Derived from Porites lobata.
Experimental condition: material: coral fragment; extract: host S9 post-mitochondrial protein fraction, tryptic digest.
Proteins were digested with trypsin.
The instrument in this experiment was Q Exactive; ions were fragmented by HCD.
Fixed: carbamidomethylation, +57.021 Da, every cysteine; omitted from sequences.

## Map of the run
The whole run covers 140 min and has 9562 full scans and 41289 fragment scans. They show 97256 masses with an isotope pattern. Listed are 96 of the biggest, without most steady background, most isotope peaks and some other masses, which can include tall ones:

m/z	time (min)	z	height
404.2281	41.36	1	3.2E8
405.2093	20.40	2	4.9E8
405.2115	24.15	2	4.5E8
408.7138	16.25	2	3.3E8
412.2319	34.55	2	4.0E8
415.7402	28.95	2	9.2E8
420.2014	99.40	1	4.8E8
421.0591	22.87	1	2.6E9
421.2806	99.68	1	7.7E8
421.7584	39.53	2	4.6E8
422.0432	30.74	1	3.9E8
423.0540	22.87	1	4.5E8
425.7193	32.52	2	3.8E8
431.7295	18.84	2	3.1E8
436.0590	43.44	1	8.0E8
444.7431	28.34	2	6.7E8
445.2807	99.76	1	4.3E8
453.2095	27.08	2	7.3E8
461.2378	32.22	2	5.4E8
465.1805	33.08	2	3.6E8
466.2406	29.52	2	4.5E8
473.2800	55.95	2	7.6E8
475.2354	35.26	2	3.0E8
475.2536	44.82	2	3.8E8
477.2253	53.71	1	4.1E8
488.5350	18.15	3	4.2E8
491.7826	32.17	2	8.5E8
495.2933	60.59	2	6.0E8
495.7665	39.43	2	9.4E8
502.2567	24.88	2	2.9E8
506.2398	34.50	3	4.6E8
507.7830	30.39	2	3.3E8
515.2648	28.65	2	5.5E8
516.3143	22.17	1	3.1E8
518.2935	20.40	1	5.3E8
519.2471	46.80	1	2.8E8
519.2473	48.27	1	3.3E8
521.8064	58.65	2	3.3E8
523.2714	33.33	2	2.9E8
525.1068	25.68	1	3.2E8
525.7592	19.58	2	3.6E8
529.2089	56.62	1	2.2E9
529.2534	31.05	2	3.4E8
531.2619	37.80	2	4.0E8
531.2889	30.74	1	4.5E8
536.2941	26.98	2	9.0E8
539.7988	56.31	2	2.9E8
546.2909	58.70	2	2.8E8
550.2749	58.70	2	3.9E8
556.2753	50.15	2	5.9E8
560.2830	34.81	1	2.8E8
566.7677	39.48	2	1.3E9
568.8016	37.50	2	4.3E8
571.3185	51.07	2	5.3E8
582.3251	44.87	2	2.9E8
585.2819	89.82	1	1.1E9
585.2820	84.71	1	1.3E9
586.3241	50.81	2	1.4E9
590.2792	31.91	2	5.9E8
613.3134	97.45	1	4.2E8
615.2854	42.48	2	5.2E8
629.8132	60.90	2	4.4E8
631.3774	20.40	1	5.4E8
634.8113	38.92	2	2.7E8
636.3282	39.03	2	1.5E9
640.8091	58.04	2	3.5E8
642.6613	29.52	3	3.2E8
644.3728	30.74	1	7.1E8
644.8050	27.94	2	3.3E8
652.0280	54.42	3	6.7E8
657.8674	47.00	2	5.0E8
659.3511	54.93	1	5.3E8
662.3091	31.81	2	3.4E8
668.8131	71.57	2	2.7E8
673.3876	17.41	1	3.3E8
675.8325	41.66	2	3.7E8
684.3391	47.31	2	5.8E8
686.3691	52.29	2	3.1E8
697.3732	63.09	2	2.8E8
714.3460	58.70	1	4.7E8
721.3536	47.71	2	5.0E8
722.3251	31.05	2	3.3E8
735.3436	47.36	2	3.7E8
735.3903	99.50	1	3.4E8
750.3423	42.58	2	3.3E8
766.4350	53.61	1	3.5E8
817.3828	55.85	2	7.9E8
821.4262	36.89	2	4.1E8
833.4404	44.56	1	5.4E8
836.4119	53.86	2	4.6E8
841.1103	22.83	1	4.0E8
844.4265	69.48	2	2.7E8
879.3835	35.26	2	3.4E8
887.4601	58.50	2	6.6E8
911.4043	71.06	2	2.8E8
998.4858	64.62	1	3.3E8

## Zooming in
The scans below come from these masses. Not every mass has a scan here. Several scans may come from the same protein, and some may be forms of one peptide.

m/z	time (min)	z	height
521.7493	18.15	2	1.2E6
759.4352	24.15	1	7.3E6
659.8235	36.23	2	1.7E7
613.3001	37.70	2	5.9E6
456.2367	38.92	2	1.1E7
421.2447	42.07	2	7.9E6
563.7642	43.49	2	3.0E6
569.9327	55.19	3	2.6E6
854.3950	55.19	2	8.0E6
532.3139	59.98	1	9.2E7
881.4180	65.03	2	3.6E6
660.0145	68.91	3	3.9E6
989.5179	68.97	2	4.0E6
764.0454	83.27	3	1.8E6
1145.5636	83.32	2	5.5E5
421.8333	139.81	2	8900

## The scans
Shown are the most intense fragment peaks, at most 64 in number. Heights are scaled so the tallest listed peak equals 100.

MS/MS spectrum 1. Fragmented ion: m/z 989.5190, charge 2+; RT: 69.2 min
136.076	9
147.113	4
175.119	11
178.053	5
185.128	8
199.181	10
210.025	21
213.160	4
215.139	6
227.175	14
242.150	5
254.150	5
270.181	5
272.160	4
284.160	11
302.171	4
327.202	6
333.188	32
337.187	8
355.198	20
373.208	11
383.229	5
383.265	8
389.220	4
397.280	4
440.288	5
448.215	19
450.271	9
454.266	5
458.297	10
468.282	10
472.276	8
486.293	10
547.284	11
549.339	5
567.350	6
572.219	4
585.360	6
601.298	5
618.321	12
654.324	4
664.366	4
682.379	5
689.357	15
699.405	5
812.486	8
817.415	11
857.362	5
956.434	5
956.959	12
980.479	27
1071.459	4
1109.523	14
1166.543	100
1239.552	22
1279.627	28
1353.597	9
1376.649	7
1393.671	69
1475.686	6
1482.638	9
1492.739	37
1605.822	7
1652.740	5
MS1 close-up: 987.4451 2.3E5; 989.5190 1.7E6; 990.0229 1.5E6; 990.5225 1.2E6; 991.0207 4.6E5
Fragment ions: 136.076 imm Y | 175.119 y1 | 185.128 b2 | 213.160 LV internal | 215.139 TL internal | 242.150 AAV internal | 254.150 b3-H2O | 272.160 b3 | 284.160 STL-H2O internal | 302.171 STL internal | 327.202 LVN internal | 333.188 y3 | 355.198 b4-H2O | 373.208 b4 | 440.288 LVNL internal | 448.215 y4 | 458.297 a5 | 468.282 b5-H2O | 486.293 b5 | 547.284 y5 | 567.350 b6-H2O | 585.360 b6 | 601.298 y6-NH3 | 618.321 y6 | 682.379 b7-NH3 | 689.357 y7 | 699.405 b7 | 812.486 b8 | 817.415 y8 | 980.479 y9 | 1109.523 y10 | 1166.543 y11 | 1279.627 y12 | 1376.649 y13-NH3 | 1393.671 y13 | 1492.739 y14 | 1605.822 y15
Call: LASTLVNLGEYQAAVDSAR
Confidence: firm, 99%
Protein: Clathrin heavy chain (PLOB_00011199, A0ABN8NFW4)

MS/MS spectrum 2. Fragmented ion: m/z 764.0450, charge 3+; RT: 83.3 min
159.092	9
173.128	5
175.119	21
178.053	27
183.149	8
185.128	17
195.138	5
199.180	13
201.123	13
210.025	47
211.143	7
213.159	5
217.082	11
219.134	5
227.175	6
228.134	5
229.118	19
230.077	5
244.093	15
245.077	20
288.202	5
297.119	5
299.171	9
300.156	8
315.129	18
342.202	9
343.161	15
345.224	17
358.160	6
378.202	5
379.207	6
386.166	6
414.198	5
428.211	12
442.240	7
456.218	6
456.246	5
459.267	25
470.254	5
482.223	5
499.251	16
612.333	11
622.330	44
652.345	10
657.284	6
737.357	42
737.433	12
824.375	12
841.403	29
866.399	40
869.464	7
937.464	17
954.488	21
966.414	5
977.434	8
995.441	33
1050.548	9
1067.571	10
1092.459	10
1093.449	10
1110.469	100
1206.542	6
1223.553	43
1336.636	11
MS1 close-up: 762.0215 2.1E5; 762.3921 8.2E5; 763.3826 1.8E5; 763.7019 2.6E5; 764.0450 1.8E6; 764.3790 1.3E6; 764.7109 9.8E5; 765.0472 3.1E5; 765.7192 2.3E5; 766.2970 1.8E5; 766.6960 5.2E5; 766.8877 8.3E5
Fragment ions: 175.119 y1 | 185.128 b2 | 199.180 LL-CO internal | 201.123 DL-CO internal | 217.082 DE-CO internal | 227.175 LL internal | 228.134 IN internal | 229.118 DL internal | 230.077 ND internal | 244.093 NE internal | 245.077 DE internal | 288.202 y2 | 297.119 NEA-H2O internal | 299.171 b3 | 315.129 NEA internal | 342.202 DLL internal | 343.161 LND internal | 345.224 y3 | 358.160 IDE internal | 414.198 ALND internal | 428.211 b4 | 442.240 y4-NH3 | 456.246 LNDL internal | 459.267 y4 | 482.223 b5-NH3 | 499.251 b5 | 612.333 b6 | 622.330 y5 | 737.357 y6 | 824.375 b8-NH3 | 841.403 b8 | 866.399 y7 | 937.464 b9-NH3 | 954.488 b9 | 977.434 y8-H2O | 995.441 y8 | 1050.548 b10-NH3 | 1067.571 b10 | 1092.459 y9-H2O | 1093.449 y9-NH3 | 1110.469 y9 | 1223.553 y10 | 1336.636 y11
Call: AINEALNDLLIDEEDYNGLR
Confidence: firm, 99%
Protein: Clathrin heavy chain (PLOB_00011199, A0ABN8NFW4)

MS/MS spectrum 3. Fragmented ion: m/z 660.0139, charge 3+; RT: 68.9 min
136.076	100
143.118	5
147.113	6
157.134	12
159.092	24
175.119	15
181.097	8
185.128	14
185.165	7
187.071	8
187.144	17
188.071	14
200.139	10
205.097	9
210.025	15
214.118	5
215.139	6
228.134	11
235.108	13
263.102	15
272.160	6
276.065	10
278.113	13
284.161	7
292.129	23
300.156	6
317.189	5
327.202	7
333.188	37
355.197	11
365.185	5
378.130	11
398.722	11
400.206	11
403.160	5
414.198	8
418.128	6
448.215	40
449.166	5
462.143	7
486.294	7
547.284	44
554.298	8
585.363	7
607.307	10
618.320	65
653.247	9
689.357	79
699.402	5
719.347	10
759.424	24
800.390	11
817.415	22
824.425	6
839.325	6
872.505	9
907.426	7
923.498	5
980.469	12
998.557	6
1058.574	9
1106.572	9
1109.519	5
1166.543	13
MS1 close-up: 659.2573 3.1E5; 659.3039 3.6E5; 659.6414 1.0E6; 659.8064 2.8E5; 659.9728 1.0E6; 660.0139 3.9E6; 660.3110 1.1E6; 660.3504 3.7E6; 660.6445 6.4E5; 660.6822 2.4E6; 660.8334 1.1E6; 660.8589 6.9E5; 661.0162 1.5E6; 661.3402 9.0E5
Same neutral mass as scan 1, in a different charge state and at about the same time. The peaks in common include scan 1's y3, y4, y5, y6, y7, y8, y10 and y11.
Fragment ions: 136.076 imm Y | 157.134 a2 | 175.119 y1 | 185.128 b2 | 187.071 GE internal | 187.144 TL-CO internal | 200.139 NL-CO internal | 214.118 VN internal | 215.139 TL internal | 228.134 NL internal | 272.160 b3 | 292.129 YQ internal | 300.156 LGE internal | 327.202 LVN internal | 333.188 y3 | 355.197 b4-H2O | 400.206 y8-H2O++ | 414.198 NLGE internal | 448.215 y4 | 486.294 b5 | 547.284 y5 | 585.363 b6 | 618.320 y6 | 689.357 y7 | 699.402 b7 | 800.390 y8-NH3 | 817.415 y8 | 998.557 b10 | 1109.519 y10 | 1166.543 y11
Call: LASTLVNLGEYQAAVDSAR
Confidence: firm, 99%
Protein: Clathrin heavy chain (PLOB_00011199, A0ABN8NFW4)

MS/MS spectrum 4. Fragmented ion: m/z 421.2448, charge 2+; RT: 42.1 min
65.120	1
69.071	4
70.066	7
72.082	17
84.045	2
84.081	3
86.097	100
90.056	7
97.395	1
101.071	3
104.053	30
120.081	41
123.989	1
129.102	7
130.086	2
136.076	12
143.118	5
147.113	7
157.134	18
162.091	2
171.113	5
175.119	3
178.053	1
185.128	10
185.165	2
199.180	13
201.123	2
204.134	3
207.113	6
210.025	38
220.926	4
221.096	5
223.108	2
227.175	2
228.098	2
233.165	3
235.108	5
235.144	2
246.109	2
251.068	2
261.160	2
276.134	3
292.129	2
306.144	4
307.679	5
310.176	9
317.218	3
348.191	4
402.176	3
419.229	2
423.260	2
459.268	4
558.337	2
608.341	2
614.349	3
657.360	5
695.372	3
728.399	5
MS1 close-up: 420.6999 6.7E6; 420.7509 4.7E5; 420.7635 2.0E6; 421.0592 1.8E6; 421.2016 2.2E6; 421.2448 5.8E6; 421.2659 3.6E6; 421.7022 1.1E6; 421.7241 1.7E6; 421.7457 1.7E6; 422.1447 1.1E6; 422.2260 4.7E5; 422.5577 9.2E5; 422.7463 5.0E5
Fragment ions: 84.081 imm K-NH3 | 86.097 imm L/I | 129.102 y1-H2O | 130.086 y1-NH3 | 136.076 imm Y | 147.113 y1 | 157.134 a2 | 185.128 b2 | 306.144 AAY internal | 310.176 y2 | 348.191 AYL internal | 419.229 b4 | 423.260 y3 | 657.360 y5 | 695.372 b6 | 728.399 y6
Call: IAAYLYK
Confidence: firm, 98%
Protein: Clathrin heavy chain (PLOB_00011199, A0ABN8NFW4)

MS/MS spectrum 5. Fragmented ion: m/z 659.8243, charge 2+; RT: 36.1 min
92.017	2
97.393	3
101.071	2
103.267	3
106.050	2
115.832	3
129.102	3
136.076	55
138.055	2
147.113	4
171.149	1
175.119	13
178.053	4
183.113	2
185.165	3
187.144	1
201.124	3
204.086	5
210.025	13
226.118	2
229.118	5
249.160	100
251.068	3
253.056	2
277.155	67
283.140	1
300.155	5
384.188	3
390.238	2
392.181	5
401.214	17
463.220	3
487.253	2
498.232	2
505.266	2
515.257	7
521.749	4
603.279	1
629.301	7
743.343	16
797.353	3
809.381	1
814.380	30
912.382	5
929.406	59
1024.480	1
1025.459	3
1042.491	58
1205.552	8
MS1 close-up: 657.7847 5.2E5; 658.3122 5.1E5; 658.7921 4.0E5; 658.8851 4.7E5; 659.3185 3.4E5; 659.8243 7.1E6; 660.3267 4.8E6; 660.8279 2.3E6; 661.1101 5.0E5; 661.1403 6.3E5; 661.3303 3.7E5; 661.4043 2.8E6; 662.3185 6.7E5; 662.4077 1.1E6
Fragment ions: 136.076 imm Y | 175.119 y1 | 201.124 ID-CO internal | 229.118 ID internal | 249.160 a2 | 277.155 b2 | 300.155 IDA internal | 384.188 y3-NH3 | 390.238 b3 | 392.181 YID internal | 401.214 y3 | 463.220 YIDA internal | 487.253 b4-H2O | 498.232 y4-NH3 | 505.266 b4 | 515.257 y4 | 521.749 y9++ | 603.279 y10++ | 629.301 y5 | 743.343 y6 | 797.353 y7-NH3 | 814.380 y7 | 912.382 y8-NH3 | 929.406 y8 | 1024.480 y9-H2O | 1025.459 y9-NH3 | 1042.491 y9 | 1205.552 y10
Call: IYIDANNNPER
Confidence: firm, 99%
Protein: Clathrin heavy chain (PLOB_00011199, A0ABN8NFW4)

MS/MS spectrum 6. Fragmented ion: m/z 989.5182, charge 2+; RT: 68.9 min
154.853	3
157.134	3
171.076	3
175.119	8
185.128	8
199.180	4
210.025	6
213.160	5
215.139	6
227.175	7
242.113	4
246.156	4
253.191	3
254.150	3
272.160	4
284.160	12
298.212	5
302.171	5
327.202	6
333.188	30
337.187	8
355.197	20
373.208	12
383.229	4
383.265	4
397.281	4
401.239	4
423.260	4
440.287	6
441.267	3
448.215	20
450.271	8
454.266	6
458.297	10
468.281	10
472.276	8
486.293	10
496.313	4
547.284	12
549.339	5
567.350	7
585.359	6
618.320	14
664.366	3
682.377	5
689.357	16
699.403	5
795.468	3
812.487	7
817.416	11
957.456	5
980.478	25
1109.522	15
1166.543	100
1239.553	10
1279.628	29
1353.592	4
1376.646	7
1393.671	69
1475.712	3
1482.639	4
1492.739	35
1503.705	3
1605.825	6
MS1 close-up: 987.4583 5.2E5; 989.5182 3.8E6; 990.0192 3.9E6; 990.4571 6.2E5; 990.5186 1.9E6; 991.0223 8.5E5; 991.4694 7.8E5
Same precursor as scan 1 and at about the same time. Recurring here: that scan's y8, y9, y10, y11, y12, y13, y14 and y15.
Fragment ions: 157.134 a2 | 175.119 y1 | 185.128 b2 | 213.160 LV internal | 215.139 TL internal | 246.156 y2 | 254.150 b3-H2O | 272.160 b3 | 284.160 STL-H2O internal | 302.171 STL internal | 327.202 LVN internal | 333.188 y3 | 355.197 b4-H2O | 373.208 b4 | 401.239 STLV internal | 440.287 LVNL internal | 448.215 y4 | 458.297 a5 | 468.281 b5-H2O | 486.293 b5 | 547.284 y5 | 567.350 b6-H2O | 585.359 b6 | 618.320 y6 | 682.377 b7-NH3 | 689.357 y7 | 699.403 b7 | 795.468 b8-NH3 | 812.487 b8 | 817.416 y8 | 980.478 y9 | 1109.522 y10 | 1166.543 y11 | 1279.628 y12 | 1376.646 y13-NH3 | 1393.671 y13 | 1475.712 y14-NH3 | 1492.739 y14 | 1605.825 y15
Call: LASTLVNLGEYQAAVDSAR
Confidence: firm, 99%
Protein: Clathrin heavy chain (PLOB_00011199, A0ABN8NFW4)

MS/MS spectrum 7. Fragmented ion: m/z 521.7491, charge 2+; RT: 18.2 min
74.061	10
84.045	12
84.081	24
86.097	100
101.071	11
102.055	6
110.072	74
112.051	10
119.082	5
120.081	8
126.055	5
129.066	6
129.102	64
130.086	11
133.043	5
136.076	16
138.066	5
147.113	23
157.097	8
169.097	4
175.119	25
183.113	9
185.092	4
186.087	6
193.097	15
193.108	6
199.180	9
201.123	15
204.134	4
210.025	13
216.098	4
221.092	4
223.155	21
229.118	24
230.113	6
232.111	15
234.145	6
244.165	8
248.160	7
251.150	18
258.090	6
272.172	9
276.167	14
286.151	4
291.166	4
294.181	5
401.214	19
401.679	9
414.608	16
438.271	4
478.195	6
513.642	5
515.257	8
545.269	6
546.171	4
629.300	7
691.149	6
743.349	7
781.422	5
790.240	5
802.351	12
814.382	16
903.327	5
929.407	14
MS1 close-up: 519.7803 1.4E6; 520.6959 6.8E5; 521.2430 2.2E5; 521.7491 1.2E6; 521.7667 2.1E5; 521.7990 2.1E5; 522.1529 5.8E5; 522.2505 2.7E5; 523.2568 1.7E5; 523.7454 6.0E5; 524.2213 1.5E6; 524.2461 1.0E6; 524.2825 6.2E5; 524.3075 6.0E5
Compared with scan 5, the neutral mass is about 276.15 Da lighter. Recurring here: scan 5's y1, y3, y4, y5, y6, y7 and y8. Shifted by that mass: scan 5's b4 to 229.118 (b2 here).
Fragment ions: 84.045 imm E-H2O | 86.097 imm L/I | 102.055 imm E | 175.119 y1 | 201.123 a2 | 229.118 b2 | 286.151 y2-H2O | 401.214 y3 | 515.257 y4 | 629.300 y5 | 743.349 y6 | 814.382 y7 | 929.407 y8
Call: IDANNNPER
Confidence: firm, 99%
Protein: Clathrin heavy chain (PLOB_00011199, A0ABN8NFW4)

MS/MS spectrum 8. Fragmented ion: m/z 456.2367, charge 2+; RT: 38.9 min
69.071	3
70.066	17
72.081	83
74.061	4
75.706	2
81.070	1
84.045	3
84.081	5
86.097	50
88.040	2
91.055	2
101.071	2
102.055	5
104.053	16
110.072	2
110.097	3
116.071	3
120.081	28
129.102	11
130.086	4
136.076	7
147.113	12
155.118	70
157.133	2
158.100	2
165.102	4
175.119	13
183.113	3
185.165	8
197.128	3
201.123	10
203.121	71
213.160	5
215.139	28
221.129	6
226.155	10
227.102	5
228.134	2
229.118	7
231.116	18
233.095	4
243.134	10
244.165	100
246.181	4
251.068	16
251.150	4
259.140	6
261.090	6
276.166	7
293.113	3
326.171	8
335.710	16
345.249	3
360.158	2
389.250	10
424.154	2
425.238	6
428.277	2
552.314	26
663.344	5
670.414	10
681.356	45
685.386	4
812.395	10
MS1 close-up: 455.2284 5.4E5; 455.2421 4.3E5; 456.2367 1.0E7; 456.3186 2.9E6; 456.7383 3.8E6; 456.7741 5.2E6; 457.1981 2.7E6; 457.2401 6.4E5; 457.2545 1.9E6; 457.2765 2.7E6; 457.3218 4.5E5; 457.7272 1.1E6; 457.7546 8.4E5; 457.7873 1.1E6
Fragment ions: 72.081 imm V | 74.061 imm T | 84.045 imm E-H2O | 86.097 imm L/I | 102.055 imm E | 104.053 imm M | 136.076 imm Y | 175.119 y1 | 197.128 IT-H2O internal | 203.121 a2 | 215.139 IT internal | 231.116 b2 | 233.095 ME-CO internal | 259.140 y2-NH3 | 261.090 ME internal | 276.166 y2 | 293.113 EY internal | 360.158 b3 | 389.250 y3 | 424.154 MEY internal | 552.314 y4 | 663.344 y5-H2O | 681.356 y5 | 812.395 y6
Call: VMEYITR
Confidence: firm, 99%
Protein: Clathrin heavy chain (PLOB_00011199, A0ABN8NFW4)

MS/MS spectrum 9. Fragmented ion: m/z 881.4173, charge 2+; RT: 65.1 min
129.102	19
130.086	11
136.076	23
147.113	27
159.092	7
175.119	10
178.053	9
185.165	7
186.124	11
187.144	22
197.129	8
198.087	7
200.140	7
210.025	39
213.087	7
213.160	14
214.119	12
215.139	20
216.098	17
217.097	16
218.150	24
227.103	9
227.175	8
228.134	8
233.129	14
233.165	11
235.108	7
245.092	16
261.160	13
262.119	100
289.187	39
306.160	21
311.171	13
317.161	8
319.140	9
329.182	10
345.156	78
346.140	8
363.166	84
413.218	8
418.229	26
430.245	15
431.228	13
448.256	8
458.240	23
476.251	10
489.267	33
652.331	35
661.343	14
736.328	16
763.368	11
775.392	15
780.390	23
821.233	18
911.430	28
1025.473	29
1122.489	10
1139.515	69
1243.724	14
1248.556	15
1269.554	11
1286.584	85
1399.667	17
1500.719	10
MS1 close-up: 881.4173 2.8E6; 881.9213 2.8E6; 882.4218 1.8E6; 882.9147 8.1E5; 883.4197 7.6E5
Fragment ions: 129.102 y1-H2O | 130.086 y1-NH3 | 136.076 imm Y | 147.113 y1 | 187.144 TL-CO internal | 197.129 TL-H2O internal | 198.087 NT-H2O internal | 200.140 y2-H2O | 215.139 TL internal | 216.098 NT internal | 218.150 y2 | 233.165 LF-CO internal | 235.108 YA internal | 245.092 b2-NH3 | 261.160 LF internal | 262.119 b2 | 289.187 y3 | 311.171 NTL-H2O internal | 329.182 NTL internal | 345.156 b3-H2O | 346.140 b3-NH3 | 363.166 b3 | 418.229 y4 | 448.256 a4 | 458.240 b4-H2O | 476.251 b4 | 489.267 y5 | 652.331 y6 | 763.368 y7-NH3 | 780.390 y7 | 911.430 y8 | 1025.473 y9 | 1122.489 y10-NH3 | 1139.515 y10 | 1269.554 y11-NH3 | 1286.584 y11 | 1399.667 y12 | 1500.719 y13
Call: FNTLFNNMQYAEAAK
Confidence: firm, 99%
Protein: Clathrin heavy chain (PLOB_00011199, A0ABN8NFW4)

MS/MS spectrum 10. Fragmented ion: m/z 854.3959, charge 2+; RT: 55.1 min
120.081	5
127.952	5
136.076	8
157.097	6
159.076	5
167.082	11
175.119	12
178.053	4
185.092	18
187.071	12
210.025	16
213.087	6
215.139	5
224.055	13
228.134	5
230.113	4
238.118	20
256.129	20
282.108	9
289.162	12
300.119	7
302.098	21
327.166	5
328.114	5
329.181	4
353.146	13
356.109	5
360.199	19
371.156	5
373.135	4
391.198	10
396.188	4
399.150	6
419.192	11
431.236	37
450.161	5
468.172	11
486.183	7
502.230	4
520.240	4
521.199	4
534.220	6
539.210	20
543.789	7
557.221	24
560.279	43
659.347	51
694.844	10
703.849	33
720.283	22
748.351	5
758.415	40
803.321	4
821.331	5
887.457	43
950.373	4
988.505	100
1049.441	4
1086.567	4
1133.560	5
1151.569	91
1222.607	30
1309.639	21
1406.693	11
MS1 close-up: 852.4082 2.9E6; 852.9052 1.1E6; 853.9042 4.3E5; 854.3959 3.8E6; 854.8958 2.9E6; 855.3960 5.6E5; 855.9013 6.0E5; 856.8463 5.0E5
Fragment ions: 136.076 imm Y | 157.097 PS-CO internal | 159.076 a2 | 167.082 PS-H2O internal | 175.119 y1 | 185.092 PS internal | 187.071 b2 | 213.087 DP internal | 238.118 PSA-H2O internal | 256.129 PSA internal | 282.108 DPS-H2O internal | 289.162 y2 | 300.119 DPS internal | 302.098 b3 | 328.114 DDP internal | 360.199 y3 | 371.156 a4 | 399.150 b4 | 419.192 PSAY internal | 431.236 y4 | 468.172 b5-H2O | 486.183 b5 | 520.240 PSAYT internal | 539.210 b6-H2O | 557.221 b6 | 560.279 y5 | 659.347 y6 | 694.844 y13-H2O++ | 703.849 y13++ | 720.283 b7 | 758.415 y7 | 803.321 b8-H2O | 821.331 b8 | 887.457 y8 | 950.373 b9 | 988.505 y9 | 1049.441 b10 | 1133.560 y10-H2O | 1151.569 y10 | 1222.607 y11 | 1309.639 y12 | 1406.693 y13
Call: ADDPSAYTEVVEAANR
Confidence: firm, 99%
Protein: Clathrin heavy chain (PLOB_00011199, A0ABN8NFW4)

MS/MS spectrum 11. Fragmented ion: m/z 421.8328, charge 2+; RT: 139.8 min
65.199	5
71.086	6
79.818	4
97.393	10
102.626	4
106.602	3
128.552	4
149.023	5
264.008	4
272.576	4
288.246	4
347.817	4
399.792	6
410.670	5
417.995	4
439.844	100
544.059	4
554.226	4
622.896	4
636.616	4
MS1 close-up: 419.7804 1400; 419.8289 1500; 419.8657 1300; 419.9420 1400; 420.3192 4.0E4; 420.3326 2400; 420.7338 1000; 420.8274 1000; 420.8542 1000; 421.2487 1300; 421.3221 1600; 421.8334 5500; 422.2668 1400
Fragment ions: no ion series assigned
Call: no peptide assigned

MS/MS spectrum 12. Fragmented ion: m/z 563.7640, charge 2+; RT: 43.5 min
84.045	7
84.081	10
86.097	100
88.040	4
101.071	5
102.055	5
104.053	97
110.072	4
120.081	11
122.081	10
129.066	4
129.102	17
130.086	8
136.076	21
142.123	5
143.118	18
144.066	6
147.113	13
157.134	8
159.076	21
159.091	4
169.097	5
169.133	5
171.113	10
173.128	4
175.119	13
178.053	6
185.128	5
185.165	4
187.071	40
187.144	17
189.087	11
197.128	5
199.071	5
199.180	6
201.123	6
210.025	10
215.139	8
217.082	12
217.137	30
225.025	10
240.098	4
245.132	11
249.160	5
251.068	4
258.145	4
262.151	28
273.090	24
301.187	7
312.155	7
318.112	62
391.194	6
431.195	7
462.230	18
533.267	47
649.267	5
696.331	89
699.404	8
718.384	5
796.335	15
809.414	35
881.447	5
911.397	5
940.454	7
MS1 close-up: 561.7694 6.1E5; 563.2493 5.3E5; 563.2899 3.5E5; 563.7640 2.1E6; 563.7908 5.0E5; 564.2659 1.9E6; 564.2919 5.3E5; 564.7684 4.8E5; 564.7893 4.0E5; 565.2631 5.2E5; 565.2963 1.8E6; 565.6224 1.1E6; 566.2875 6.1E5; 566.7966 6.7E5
Fragment ions: 84.045 imm E-H2O | 86.097 imm L/I | 88.040 a1 | 102.055 imm E | 104.053 imm M | 136.076 imm Y | 159.076 a2 | 175.119 y1 | 187.071 b2 | 189.087 ES-CO internal | 199.071 ES-H2O internal | 217.082 ES internal | 217.137 ML-CO internal | 245.132 ML internal | 262.151 y2 | 318.112 b3 | 391.194 y3 | 431.195 b4 | 462.230 y4 | 533.267 y5 | 696.331 y6 | 809.414 y7 | 940.454 y8
Call: DAMLYAAESR
Confidence: firm, 99%
Protein: Clathrin heavy chain (PLOB_00011199, A0ABN8NFW4)

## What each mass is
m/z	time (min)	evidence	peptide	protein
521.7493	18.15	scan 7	IDANNNPER	Clathrin heavy chain (A0ABN8NFW4)
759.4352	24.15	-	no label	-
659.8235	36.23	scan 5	IYIDANNNPER	Clathrin heavy chain (A0ABN8NFW4)
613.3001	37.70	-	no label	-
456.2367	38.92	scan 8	VMEYITR	Clathrin heavy chain (A0ABN8NFW4)
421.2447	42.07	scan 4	IAAYLYK	Clathrin heavy chain (A0ABN8NFW4)
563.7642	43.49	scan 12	DAMLYAAESR	Clathrin heavy chain (A0ABN8NFW4)
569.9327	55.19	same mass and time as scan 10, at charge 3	ADDPSAYTEVVEAANR	Clathrin heavy chain (A0ABN8NFW4)
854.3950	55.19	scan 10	ADDPSAYTEVVEAANR	Clathrin heavy chain (A0ABN8NFW4)
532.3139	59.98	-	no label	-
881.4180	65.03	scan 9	FNTLFNNMQYAEAAK	Clathrin heavy chain (A0ABN8NFW4)
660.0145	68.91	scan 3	LASTLVNLGEYQAAVDSAR	Clathrin heavy chain (A0ABN8NFW4)
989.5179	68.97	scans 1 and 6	LASTLVNLGEYQAAVDSAR	Clathrin heavy chain (A0ABN8NFW4)
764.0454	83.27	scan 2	AINEALNDLLIDEEDYNGLR	Clathrin heavy chain (A0ABN8NFW4)
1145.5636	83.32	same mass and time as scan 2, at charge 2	AINEALNDLLIDEEDYNGLR	Clathrin heavy chain (A0ABN8NFW4)
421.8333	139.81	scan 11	no label	-

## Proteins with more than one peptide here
- Scans 1, 2, 3, 4, 5, 6, 7, 8, 9, 10 and 12: 9 peptides of Clathrin heavy chain (PLOB_00011199, A0ABN8NFW4). These scans cover residues 368-382, 883-893, 1041-1047, 1132-1147, 1228-1246, 1463-1482, 1511-1517 and 1537-1546 of its 1674 residues.